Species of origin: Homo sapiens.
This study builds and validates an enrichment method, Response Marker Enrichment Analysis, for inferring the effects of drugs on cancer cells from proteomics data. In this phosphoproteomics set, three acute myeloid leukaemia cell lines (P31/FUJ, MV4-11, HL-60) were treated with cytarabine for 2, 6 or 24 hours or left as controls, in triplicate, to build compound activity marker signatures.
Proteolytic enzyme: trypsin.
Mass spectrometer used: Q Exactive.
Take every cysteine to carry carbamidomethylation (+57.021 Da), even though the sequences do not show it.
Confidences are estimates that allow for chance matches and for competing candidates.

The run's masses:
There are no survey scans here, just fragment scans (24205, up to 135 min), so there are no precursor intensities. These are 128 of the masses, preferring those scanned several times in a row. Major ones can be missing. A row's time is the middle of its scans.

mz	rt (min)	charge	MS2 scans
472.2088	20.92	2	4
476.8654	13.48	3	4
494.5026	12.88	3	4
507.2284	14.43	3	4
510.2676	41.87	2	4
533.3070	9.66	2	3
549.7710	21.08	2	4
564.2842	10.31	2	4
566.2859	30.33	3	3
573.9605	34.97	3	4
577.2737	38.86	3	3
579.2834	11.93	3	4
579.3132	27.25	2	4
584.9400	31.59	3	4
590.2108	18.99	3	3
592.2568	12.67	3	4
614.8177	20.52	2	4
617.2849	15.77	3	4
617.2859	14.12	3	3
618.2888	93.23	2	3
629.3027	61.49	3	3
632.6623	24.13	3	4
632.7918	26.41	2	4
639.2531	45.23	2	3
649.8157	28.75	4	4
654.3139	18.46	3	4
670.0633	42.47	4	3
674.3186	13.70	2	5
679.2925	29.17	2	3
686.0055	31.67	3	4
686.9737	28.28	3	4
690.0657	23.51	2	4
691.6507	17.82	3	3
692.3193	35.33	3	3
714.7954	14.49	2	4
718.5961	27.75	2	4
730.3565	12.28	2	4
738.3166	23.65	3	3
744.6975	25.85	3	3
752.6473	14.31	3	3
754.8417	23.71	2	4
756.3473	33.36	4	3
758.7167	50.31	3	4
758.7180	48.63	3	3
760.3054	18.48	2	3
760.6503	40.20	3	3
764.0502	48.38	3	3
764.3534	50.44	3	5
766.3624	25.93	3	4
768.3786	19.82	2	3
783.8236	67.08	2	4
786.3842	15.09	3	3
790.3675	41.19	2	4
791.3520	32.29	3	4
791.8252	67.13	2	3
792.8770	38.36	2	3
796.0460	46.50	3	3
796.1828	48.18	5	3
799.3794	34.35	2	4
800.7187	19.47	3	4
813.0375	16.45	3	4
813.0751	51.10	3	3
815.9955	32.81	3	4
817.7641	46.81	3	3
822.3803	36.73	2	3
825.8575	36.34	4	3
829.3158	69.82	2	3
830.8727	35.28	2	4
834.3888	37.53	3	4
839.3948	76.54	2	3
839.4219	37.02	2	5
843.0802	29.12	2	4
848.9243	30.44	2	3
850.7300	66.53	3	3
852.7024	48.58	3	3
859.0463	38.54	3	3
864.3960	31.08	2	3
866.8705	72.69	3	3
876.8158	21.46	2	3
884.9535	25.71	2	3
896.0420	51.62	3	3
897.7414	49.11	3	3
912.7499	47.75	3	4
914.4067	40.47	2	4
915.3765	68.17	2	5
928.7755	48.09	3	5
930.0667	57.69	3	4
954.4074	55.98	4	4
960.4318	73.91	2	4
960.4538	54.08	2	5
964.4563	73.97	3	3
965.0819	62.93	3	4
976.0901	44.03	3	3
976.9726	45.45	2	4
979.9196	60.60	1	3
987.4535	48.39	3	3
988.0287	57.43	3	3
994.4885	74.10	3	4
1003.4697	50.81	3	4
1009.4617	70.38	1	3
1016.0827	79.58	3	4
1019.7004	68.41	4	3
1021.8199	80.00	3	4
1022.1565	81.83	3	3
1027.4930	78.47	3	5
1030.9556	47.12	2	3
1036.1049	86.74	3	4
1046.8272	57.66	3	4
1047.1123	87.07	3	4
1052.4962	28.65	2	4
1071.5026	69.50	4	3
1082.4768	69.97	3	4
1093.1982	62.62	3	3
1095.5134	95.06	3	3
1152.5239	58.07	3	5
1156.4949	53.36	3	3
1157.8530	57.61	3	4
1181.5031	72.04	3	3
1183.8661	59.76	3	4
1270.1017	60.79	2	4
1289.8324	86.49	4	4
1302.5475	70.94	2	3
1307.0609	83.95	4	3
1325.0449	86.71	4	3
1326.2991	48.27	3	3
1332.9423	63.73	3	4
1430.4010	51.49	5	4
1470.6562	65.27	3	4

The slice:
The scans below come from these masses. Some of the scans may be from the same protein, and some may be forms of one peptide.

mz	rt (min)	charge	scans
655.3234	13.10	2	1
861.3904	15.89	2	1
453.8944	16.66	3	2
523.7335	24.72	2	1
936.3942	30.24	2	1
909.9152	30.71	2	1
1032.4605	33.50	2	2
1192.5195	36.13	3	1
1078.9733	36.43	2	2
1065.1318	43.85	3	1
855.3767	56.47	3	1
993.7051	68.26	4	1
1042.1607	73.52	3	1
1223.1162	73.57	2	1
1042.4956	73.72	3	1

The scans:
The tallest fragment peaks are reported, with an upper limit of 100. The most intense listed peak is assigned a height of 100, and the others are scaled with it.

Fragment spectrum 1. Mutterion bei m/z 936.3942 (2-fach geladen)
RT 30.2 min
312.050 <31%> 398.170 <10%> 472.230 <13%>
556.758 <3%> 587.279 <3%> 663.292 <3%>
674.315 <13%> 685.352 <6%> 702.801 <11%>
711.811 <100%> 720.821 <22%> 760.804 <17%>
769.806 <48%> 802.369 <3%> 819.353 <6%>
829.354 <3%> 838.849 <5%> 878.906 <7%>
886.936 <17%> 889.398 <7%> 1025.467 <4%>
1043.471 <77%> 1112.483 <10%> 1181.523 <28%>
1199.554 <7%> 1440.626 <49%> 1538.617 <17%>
Candidate sequences: {"FSVPSGSS[Phospho]PGSQSDAEPR": "very likely"}
Source protein: Centrosomal protein of 192 kDa (CEP192, Q8TEP8)
Identified fragments:
y10 1043.471
y15-H3PO4 1440.626
y15^2 769.806
y15-H3PO4^2 720.821
y15-H2O^2 760.804
y15 1538.617
y6 674.315
y11-H3PO4 1112.483
y8 889.398
y16^2 819.353
y10-H2O 1025.467
y5 587.279
y7 802.369
y11-H3PO4^2 556.758

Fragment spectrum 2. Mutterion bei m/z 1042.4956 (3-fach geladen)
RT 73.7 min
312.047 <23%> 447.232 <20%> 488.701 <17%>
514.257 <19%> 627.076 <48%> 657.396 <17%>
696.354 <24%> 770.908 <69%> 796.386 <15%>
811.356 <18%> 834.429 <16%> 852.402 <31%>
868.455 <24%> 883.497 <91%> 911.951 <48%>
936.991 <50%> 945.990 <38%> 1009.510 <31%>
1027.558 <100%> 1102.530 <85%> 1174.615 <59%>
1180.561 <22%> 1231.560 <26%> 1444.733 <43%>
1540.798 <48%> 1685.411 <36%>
Candidate sequences: {"ALEEALSIQT[Phospho]PPSS[Phospho]PPTAFGSPEGAGALLR selected as M+1": "long shot", "ALEEALS[Phospho]IQTPPSS[Phospho]PPTAFGSPEGAGALLR selected as M+1": "long shot", "ALEEALSIQT[Phospho]PPS[Phospho]SPPTAFGSPEGAGALLR selected as M+1": "long shot"}
Source protein: TNFAIP3-interacting protein 1 (TNIP1, Q15025), if the peptide is right
Identified fragments (top candidate):
y11 1027.558
y9 883.497
y16^2 770.908
y12 1174.615
y16 1540.798
y20-H3PO4^2 945.990
precursor-H3PO4^3 1009.510
b7-H2O 696.354
b5 514.257
y7 657.396

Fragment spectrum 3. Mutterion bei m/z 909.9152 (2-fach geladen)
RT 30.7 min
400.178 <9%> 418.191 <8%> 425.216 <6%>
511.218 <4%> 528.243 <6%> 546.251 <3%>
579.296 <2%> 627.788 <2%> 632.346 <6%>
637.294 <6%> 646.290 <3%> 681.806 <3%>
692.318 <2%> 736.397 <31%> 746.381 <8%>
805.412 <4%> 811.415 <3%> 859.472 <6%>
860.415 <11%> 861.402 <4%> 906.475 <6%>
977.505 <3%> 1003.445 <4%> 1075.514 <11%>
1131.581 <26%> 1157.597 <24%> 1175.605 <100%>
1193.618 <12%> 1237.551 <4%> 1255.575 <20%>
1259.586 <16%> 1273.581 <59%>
Candidate sequences: {"TSQTQPTATS[Phospho]PLTSYR": "very likely"}
Source protein: RAS protein activator like-3 (RASAL3, Q86YV0)
Identified fragments:
y11-H3PO4 1175.605
y11 1273.581
y6 736.397
y11-H2O 1255.575
b4-H2O 400.178
b4 418.191
y8-H3PO4 906.475
y3 425.216
b5-H2O 528.243
y11^2 637.294
y7-H3PO4 805.412
y9-H3PO4 977.505
b5 546.251
y12-H2O^2 692.318

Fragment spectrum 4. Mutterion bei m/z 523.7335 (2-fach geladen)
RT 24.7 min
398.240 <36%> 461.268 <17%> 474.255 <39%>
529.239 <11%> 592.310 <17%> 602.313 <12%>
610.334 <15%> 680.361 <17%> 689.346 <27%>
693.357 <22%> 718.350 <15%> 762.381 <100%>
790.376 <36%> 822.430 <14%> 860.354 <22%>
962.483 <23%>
Candidate sequences: {"SVS[Phospho]TMNLSK": "very likely"}
Source protein: Ensconsin (MAP7, Q14244)
Identified fragments:
y7-H3PO4 762.381
y6 693.357
y7 860.354
y5 592.310
y4 461.268

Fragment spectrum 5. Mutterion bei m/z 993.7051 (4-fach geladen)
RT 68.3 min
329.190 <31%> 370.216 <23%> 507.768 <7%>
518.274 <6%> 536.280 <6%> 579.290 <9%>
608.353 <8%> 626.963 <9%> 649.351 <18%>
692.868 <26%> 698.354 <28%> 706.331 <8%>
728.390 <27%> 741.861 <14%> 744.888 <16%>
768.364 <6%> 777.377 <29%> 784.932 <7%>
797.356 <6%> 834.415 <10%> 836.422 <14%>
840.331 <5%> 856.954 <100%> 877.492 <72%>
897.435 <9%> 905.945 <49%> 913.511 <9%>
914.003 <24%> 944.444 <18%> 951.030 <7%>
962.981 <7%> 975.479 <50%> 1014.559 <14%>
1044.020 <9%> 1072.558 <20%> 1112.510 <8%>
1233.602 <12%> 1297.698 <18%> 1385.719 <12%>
Candidate sequences: {"QIQPS[Phospho]PPWSYDQSYQYLGSIASPSVHPATPIS[Phospho]PGR": "toss-up", "QIQPSPPWSY[Phospho]DQSYQYLGSIASPSVHPATPIS[Phospho]PGR": "long shot", "QIQPSPPWSYDQSY[Phospho]QYLGSIASPSVHPATPIS[Phospho]PGR": "long shot", "QIQPSPPWS[Phospho]YDQSYQYLGSIASPSVHPATPIS[Phospho]PGR": "long shot"}
Source protein: Runt-related transcription factor 1 (RUNX1, Q01196), if the peptide is right
Identified fragments (top candidate):
y18-H3PO4^2 856.954
y9-H3PO4 877.492
y9 975.479
y18^2 905.945
y3 329.190
y15^2 777.377
y13^2 698.354
y15-H3PO4^2 728.390
y14-H3PO4^2 692.868
y13-H3PO4^2 649.351
y13-H3PO4 1297.698
y10-H3PO4 1014.559
y14^2 741.861
y20^2 1044.020
y19-H3PO4^2 913.511
y18-NH3^2 897.435
y10 1112.510
y6 706.331
y6-H3PO4 608.353
y10-H3PO4^2 507.768
y16-H3PO4^2 784.932
b5-H3PO4 536.280
PSVHP internal 518.274
y15-H2O^2 768.364

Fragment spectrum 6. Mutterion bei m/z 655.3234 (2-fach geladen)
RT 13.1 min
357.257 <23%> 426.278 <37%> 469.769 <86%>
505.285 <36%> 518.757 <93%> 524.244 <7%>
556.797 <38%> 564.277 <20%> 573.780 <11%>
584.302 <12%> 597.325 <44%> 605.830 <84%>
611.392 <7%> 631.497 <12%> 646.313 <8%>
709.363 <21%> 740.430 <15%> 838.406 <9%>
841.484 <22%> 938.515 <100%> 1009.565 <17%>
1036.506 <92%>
Candidate sequences: {"TTAPTEGKS[Phospho]PLK": "near certain"}
Source protein: RNA-binding protein 15 (RBM15, Q96T37)
Identified fragments:
y9^2 518.757
y9 1036.506
y9-H3PO4^2 469.769
y10-H3PO4^2 505.285
y8-H3PO4 841.484
y6 709.363
y10-H3PO4 1009.565
y7-H3PO4 740.430
y7 838.406
precursor-H2O^2 646.313
y4 524.244
y6-H3PO4 611.392

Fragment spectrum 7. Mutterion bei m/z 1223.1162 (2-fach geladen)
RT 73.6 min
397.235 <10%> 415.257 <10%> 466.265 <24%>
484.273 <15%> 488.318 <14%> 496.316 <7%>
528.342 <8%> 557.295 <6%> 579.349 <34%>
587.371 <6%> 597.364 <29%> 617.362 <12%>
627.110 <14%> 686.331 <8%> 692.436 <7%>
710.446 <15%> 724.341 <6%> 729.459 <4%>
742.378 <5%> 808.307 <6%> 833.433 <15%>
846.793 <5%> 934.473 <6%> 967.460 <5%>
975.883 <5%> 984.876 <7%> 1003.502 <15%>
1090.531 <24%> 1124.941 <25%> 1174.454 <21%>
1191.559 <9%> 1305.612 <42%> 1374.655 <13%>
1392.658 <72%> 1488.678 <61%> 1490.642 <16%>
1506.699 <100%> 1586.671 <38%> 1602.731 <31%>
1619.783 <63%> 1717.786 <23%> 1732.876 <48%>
Candidate sequences: {"SILTSLLLNSSQSS[Phospho]TSEETVLR": "toss-up", "SILTSLLLNSSQS[Phospho]STSEETVLR": "long shot", "SILTSLLLNSSQSST[Phospho]SEETVLR": "long shot"}
Source protein: Transcription intermediary factor 1-alpha (TRIM24, O15164)
Identified fragments (top candidate):
y14-H3PO4 1506.699
y13-H3PO4 1392.658
y15-H3PO4 1619.783
y16-H3PO4 1732.876
y12-H3PO4 1305.612
y14-H2O 1586.671
b6-H2O 597.364
y10-H3PO4 1090.531
y15 1717.786
y13 1490.642
y7 833.433
y9-H3PO4 1003.502
b5-H2O 484.273
b7-H2O 710.446
y4 488.318
y5 617.362
b4 415.257
y8 934.473

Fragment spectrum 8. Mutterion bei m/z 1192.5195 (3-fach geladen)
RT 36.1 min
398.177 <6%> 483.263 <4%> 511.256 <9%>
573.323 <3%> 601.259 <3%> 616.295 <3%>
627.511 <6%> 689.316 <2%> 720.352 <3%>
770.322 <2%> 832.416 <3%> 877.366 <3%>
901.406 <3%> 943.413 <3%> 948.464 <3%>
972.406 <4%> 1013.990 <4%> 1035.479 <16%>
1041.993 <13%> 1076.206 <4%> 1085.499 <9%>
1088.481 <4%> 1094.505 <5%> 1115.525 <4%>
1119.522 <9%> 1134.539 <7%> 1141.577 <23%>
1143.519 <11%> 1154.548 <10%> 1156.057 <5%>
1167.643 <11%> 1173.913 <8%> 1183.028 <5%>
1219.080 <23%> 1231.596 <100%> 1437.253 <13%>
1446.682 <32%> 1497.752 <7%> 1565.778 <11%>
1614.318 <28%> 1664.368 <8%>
Candidate sequences: {"PNEGIPHSS[Phospho]QTQEQDCLQSQPVSNNEEMAIK": "long shot", "PNEGIPHS[Phospho]SQTQEQDCLQSQPVSNNEEMAIK": "long shot", "PNEGIPHSSQT[Phospho]QEQDCLQSQPVSNNEEMAIK": "long shot"}
Source protein: DNA excision repair protein ERCC-6 (ERCC6, Q03468), if the peptide is right
Identified fragments (top candidate):
y11 1231.596
y13 1446.682
y9 1035.479
b5 511.256
y10 1134.539
b9-H3PO4 901.406
y6 720.352
y11^2 616.295

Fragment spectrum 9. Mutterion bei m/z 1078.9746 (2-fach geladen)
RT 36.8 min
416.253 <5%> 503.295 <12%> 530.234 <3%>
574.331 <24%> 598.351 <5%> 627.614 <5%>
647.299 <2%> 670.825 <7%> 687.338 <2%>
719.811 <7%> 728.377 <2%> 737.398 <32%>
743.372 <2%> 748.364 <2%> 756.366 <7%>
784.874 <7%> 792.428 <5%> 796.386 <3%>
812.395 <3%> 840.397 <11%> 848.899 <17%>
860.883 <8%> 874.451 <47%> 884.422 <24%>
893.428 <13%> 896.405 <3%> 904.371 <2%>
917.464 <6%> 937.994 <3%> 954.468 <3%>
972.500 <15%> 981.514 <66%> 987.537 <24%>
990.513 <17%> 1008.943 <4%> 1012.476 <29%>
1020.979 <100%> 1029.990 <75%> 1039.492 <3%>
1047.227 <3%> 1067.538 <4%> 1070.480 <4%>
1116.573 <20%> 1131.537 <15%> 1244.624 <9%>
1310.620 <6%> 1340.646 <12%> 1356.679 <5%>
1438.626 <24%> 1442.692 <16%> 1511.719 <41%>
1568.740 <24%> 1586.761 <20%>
Candidate sequences: {"SWAQGSS[Phospho]EQELHYASLQR": "likely", "SWAQGS[Phospho]SEQELHYASLQR": "long shot"}
Source protein: Leukocyte-specific transcript 1 protein (LST1, O00453)
Identified fragments (top candidate):
precursor-H3PO4^2 1029.990
y7 874.451
y6 737.398
y8 987.537
y5 574.331
y9 1116.573
y14-H3PO4 1586.761
y12-H3PO4 1442.692
y16-H3PO4^2 893.428
y4 503.295
y10 1244.624
y11-NH3 1356.679
precursor-NH3^2 1070.480
b5 530.234
y11^2 687.338

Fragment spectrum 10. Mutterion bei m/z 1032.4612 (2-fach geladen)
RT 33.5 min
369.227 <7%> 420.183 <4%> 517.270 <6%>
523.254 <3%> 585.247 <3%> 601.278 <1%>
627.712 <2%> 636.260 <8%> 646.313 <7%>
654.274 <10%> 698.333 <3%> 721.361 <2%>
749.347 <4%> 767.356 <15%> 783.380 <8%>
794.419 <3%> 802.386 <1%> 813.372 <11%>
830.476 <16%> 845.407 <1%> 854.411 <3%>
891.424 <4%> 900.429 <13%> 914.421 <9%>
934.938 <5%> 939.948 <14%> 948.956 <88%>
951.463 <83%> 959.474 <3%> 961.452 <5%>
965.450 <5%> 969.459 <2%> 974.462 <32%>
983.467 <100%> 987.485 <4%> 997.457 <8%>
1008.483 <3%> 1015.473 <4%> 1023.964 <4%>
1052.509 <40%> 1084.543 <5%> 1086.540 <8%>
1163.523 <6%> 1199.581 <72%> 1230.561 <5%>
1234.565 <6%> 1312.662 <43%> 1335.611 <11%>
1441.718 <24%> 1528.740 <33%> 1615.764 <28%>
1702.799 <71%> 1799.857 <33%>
Candidate sequences: {"S[Phospho]PPSSSEIFTPAHEENVR": "near certain"}
Source protein: Mapk-regulated corepressor-interacting protein 1 (MCRIP1, C9JLW8)
Identified fragments:
precursor-H3PO4^2 983.467
y17^2 948.956
y8 951.463
y10 1199.581
y15 1702.799
y11 1312.662
y9 1052.509
y16 1799.857
y13 1528.740
y14 1615.764
y12 1441.718
b8-H3PO4 767.356
y17-H2O^2 939.948
y16^2 900.429
b7-H3PO4 654.274
b9-H3PO4 914.421
y6 783.380
y5 646.313
y4 517.270
y16-H2O^2 891.424
b10-H3PO4 1015.473
y7 854.411
PPSSSE internal 585.247
y12^2 721.361
PSSSEI internal 601.278

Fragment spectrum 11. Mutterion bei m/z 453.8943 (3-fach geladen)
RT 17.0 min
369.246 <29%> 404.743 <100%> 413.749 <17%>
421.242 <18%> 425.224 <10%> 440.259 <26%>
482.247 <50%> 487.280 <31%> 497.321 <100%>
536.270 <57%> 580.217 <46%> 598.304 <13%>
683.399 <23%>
Candidate sequences: {"RQS[Phospho]AGPWPRPK": "very likely"}
Source protein: RAS protein activator like-3 (RASAL3, Q86YV0)
Identified fragments:
y4 497.321
b5-H3PO4 482.247
b5 580.217
y5 683.399
precursor-H3PO4^3 421.242
b4-H3PO4 425.224

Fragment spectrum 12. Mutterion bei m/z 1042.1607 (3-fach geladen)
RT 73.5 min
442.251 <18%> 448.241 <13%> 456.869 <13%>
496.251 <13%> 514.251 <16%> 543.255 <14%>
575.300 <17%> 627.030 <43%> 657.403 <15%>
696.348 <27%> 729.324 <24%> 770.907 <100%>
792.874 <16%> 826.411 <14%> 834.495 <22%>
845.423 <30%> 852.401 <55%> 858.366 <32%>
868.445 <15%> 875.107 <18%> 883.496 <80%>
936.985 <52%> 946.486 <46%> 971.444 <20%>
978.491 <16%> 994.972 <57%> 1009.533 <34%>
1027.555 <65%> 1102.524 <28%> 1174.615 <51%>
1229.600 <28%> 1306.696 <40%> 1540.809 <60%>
Candidate sequences: {"ALEEALSIQT[Phospho]PPSS[Phospho]PPTAFGSPEGAGALLR": "long shot", "ALEEALS[Phospho]IQTPPSS[Phospho]PPTAFGSPEGAGALLR": "long shot"}
Source protein: TNFAIP3-interacting protein 1 (TNIP1, Q15025), if the peptide is right
Identified fragments (top candidate):
y16^2 770.907
y9 883.496
y11 1027.555
y16 1540.809
y20^2 994.972
y12 1174.615
y11-H2O 1009.533
b7-H2O 696.348
y9^2 442.251
b5 514.251
y7 657.403

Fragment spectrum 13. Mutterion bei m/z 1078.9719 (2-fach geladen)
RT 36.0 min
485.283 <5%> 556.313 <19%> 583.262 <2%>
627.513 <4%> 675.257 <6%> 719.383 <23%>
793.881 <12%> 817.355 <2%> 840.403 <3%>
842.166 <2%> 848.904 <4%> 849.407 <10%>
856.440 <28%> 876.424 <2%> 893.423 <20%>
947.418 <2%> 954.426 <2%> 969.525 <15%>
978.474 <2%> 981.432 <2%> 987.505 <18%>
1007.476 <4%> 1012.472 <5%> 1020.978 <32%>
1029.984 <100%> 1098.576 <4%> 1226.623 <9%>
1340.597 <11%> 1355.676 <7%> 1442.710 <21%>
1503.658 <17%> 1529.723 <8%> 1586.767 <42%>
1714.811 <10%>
Candidate sequences: {"SWAQGSSEQELHYAS[Phospho]LQR": "near certain"}
Source protein: Leukocyte-specific transcript 1 protein (LST1, O00453)
Identified fragments:
precursor-H3PO4^2 1029.984
y14-H3PO4 1586.767
y7-H3PO4 856.440
y6-H3PO4 719.383
y12-H3PO4 1442.710
b13 1503.658
y8-H3PO4 969.525
y14-H3PO4^2 793.881
b12 1340.597
y15-H3PO4 1714.811
y10-H3PO4 1226.623
y11-H3PO4 1355.676
y4-H3PO4 485.283
y9-H3PO4 1098.576
y4 583.262
y7 954.426

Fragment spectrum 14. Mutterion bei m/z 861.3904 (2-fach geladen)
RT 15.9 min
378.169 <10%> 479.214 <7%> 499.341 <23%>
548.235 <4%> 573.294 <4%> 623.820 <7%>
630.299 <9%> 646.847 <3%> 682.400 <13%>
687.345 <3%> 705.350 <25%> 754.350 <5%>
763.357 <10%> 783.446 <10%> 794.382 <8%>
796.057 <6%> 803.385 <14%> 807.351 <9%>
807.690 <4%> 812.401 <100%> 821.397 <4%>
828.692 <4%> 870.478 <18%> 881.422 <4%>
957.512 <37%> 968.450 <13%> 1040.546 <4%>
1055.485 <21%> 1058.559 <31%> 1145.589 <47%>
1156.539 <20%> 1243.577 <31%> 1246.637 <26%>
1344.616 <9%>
Candidate sequences: {"VDYTSTSSTGGS[Phospho]PVRK": "near certain"}
Source protein: E3 ubiquitin-protein ligase RBBP6 (RBBP6, Q7Z6E9)
Identified fragments:
precursor-H3PO4^2 812.401
y12-H3PO4 1145.589
y10-H3PO4 957.512
y12 1243.577
y11-H3PO4 1058.559
y13-H3PO4 1246.637
y6-H2O 705.350
y4 499.341
y10 1055.485
y11 1156.539
y9-H3PO4 870.478
y9 968.450
y7-H3PO4 682.400
y8-H3PO4 783.446
b3 378.169
y7-NH3 763.357
y13 1344.616
y13-H3PO4^2 623.820
b4 479.214
y14^2 754.350
b5-H2O 548.235
y8 881.422
y12-H3PO4^2 573.294

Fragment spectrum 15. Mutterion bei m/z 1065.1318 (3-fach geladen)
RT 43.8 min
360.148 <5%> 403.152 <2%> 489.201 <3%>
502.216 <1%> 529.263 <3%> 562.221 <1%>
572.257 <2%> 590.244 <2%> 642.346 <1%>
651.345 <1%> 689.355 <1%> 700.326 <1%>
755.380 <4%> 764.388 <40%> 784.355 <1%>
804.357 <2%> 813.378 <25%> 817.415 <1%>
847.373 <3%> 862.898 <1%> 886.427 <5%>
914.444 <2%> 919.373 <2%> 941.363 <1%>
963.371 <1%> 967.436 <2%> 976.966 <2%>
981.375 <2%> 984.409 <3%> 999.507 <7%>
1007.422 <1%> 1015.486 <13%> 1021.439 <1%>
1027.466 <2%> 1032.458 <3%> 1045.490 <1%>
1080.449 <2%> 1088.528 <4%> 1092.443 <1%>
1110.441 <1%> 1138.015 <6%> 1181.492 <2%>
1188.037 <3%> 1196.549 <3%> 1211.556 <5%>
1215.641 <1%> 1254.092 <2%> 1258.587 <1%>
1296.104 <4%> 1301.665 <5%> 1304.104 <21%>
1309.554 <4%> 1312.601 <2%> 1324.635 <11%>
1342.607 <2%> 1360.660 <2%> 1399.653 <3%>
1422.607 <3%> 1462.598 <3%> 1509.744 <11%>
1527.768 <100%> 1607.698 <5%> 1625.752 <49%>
Candidate sequences: {"MDIETNDTFSDEAVPESSKIS[Phospho]QENEIGK": "very likely"}
Source protein: Nibrin (NBN, O60934)
Identified fragments:
y14-H3PO4 1527.768
y14 1625.752
y14-H3PO4^2 764.388
y14^2 813.378
y24-H3PO4^2 1304.104
y9-H3PO4 999.507
y8-H3PO4 886.427
y12-H3PO4 1301.665
y20-H3PO4^2 1088.528
y8 984.409
y22-H3PO4^2 1196.549
b4 489.201
PESSK internal 529.263
precursor-H3PO4^3 1032.458
y21^2 1188.037
y12 1399.653
y14-H2O^2 804.357
y11 1312.601
y9-NH3 1080.449
b5 590.244
y12^2 700.326
y15^2 862.898
y6 689.355
PESSKI internal 642.346
y12-H3PO4^2 651.345
y7 817.415

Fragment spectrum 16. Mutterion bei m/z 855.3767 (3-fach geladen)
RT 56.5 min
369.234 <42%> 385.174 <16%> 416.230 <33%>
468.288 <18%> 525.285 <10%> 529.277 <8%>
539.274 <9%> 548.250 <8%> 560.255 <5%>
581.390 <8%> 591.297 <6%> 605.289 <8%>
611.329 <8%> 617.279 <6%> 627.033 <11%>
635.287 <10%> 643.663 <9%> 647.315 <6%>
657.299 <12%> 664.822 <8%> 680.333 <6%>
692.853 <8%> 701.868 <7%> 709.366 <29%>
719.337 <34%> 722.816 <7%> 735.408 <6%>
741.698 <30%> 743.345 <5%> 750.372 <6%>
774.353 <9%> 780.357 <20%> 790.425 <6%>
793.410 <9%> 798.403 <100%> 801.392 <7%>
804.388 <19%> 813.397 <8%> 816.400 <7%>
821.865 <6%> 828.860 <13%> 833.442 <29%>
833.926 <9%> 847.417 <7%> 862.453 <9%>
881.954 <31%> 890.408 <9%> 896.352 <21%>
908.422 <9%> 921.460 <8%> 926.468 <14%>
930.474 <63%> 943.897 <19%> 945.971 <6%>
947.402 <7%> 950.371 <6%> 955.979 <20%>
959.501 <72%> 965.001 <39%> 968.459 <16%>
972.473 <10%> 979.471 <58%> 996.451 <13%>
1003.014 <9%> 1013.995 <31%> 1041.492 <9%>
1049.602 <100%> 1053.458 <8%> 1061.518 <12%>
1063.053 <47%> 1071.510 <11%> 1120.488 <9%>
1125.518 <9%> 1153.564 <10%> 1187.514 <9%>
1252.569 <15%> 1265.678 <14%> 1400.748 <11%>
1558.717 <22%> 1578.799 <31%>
Candidate sequences: {"TPADTGFAFPDWAYKPESS[Phospho]PGSR": "likely", "TPADTGFAFPDWAYKPES[Phospho]SPGSR": "long shot"}
Source protein: ETS domain-containing transcription factor ERF (ERF, P50548)
Identified fragments (top candidate):
y4 416.230
y14-H3PO4 1558.717
y8 896.352
b4 385.174
y9-H3PO4 926.468
y14^2 828.860
y10 1187.514
b9-H2O 890.408
b11 1120.488
y19-H3PO4^2 1041.492
b9 908.422
y12^2 722.816
b8-H2O 743.345

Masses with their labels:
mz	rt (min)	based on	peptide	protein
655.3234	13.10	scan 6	TTAPTEGKS[Phospho]PLK	RBM15
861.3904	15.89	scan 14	VDYTSTSSTGGS[Phospho]PVRK	RBBP6
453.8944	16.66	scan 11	RQS[Phospho]AGPWPRPK	RASAL3
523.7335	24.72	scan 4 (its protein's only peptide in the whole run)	SVS[Phospho]TMNLSK	MAP7 (rests on one peptide)
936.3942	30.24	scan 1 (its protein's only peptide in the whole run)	FSVPSGSS[Phospho]PGSQSDAEPR	CEP192 (rests on one peptide)
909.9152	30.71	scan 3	TSQTQPTATS[Phospho]PLTSYR	RASAL3
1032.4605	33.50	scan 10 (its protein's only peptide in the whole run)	S[Phospho]PPSSSEIFTPAHEENVR	MCRIP1 (rests on one peptide)
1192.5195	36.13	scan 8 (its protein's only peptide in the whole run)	PNEGIPHSS[Phospho]QTQEQDCLQSQPVSNNEEMAIK (only a guess)	ERCC6, if the peptide is right (rests on one peptide)
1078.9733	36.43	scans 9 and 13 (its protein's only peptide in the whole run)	SWAQGSSEQELHYAS[Phospho]LQR	LST1 (rests on one peptide)
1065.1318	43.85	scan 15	MDIETNDTFSDEAVPESSKIS[Phospho]QENEIGK	NBN
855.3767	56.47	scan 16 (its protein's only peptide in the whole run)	TPADTGFAFPDWAYKPESS[Phospho]PGSR (site uncertain)	ERF (rests on one peptide)
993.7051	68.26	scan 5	QIQPS[Phospho]PPWSYDQSYQYLGSIASPSVHPATPIS[Phospho]PGR (uncertain)	RUNX1, if the peptide is right
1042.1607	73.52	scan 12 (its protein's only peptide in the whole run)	ALEEALSIQT[Phospho]PPSS[Phospho]PPTAFGSPEGAGALLR (only a guess)	TNIP1, if the peptide is right (rests on one peptide)
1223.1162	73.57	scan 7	SILTSLLLNSSQSS[Phospho]TSEETVLR (site uncertain)	TRIM24
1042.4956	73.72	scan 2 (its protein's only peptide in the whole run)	ALEEALSIQT[Phospho]PPSS[Phospho]PPTAFGSPEGAGALLR selected as M+1 (only a guess)	TNIP1, if the peptide is right (rests on one peptide)

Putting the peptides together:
- Scans 3 and 11: 2 peptides of RAS protein activator like-3 (RASAL3, Q86YV0). These scans cover residues 9-24 and 829-839 of its 1011 residues.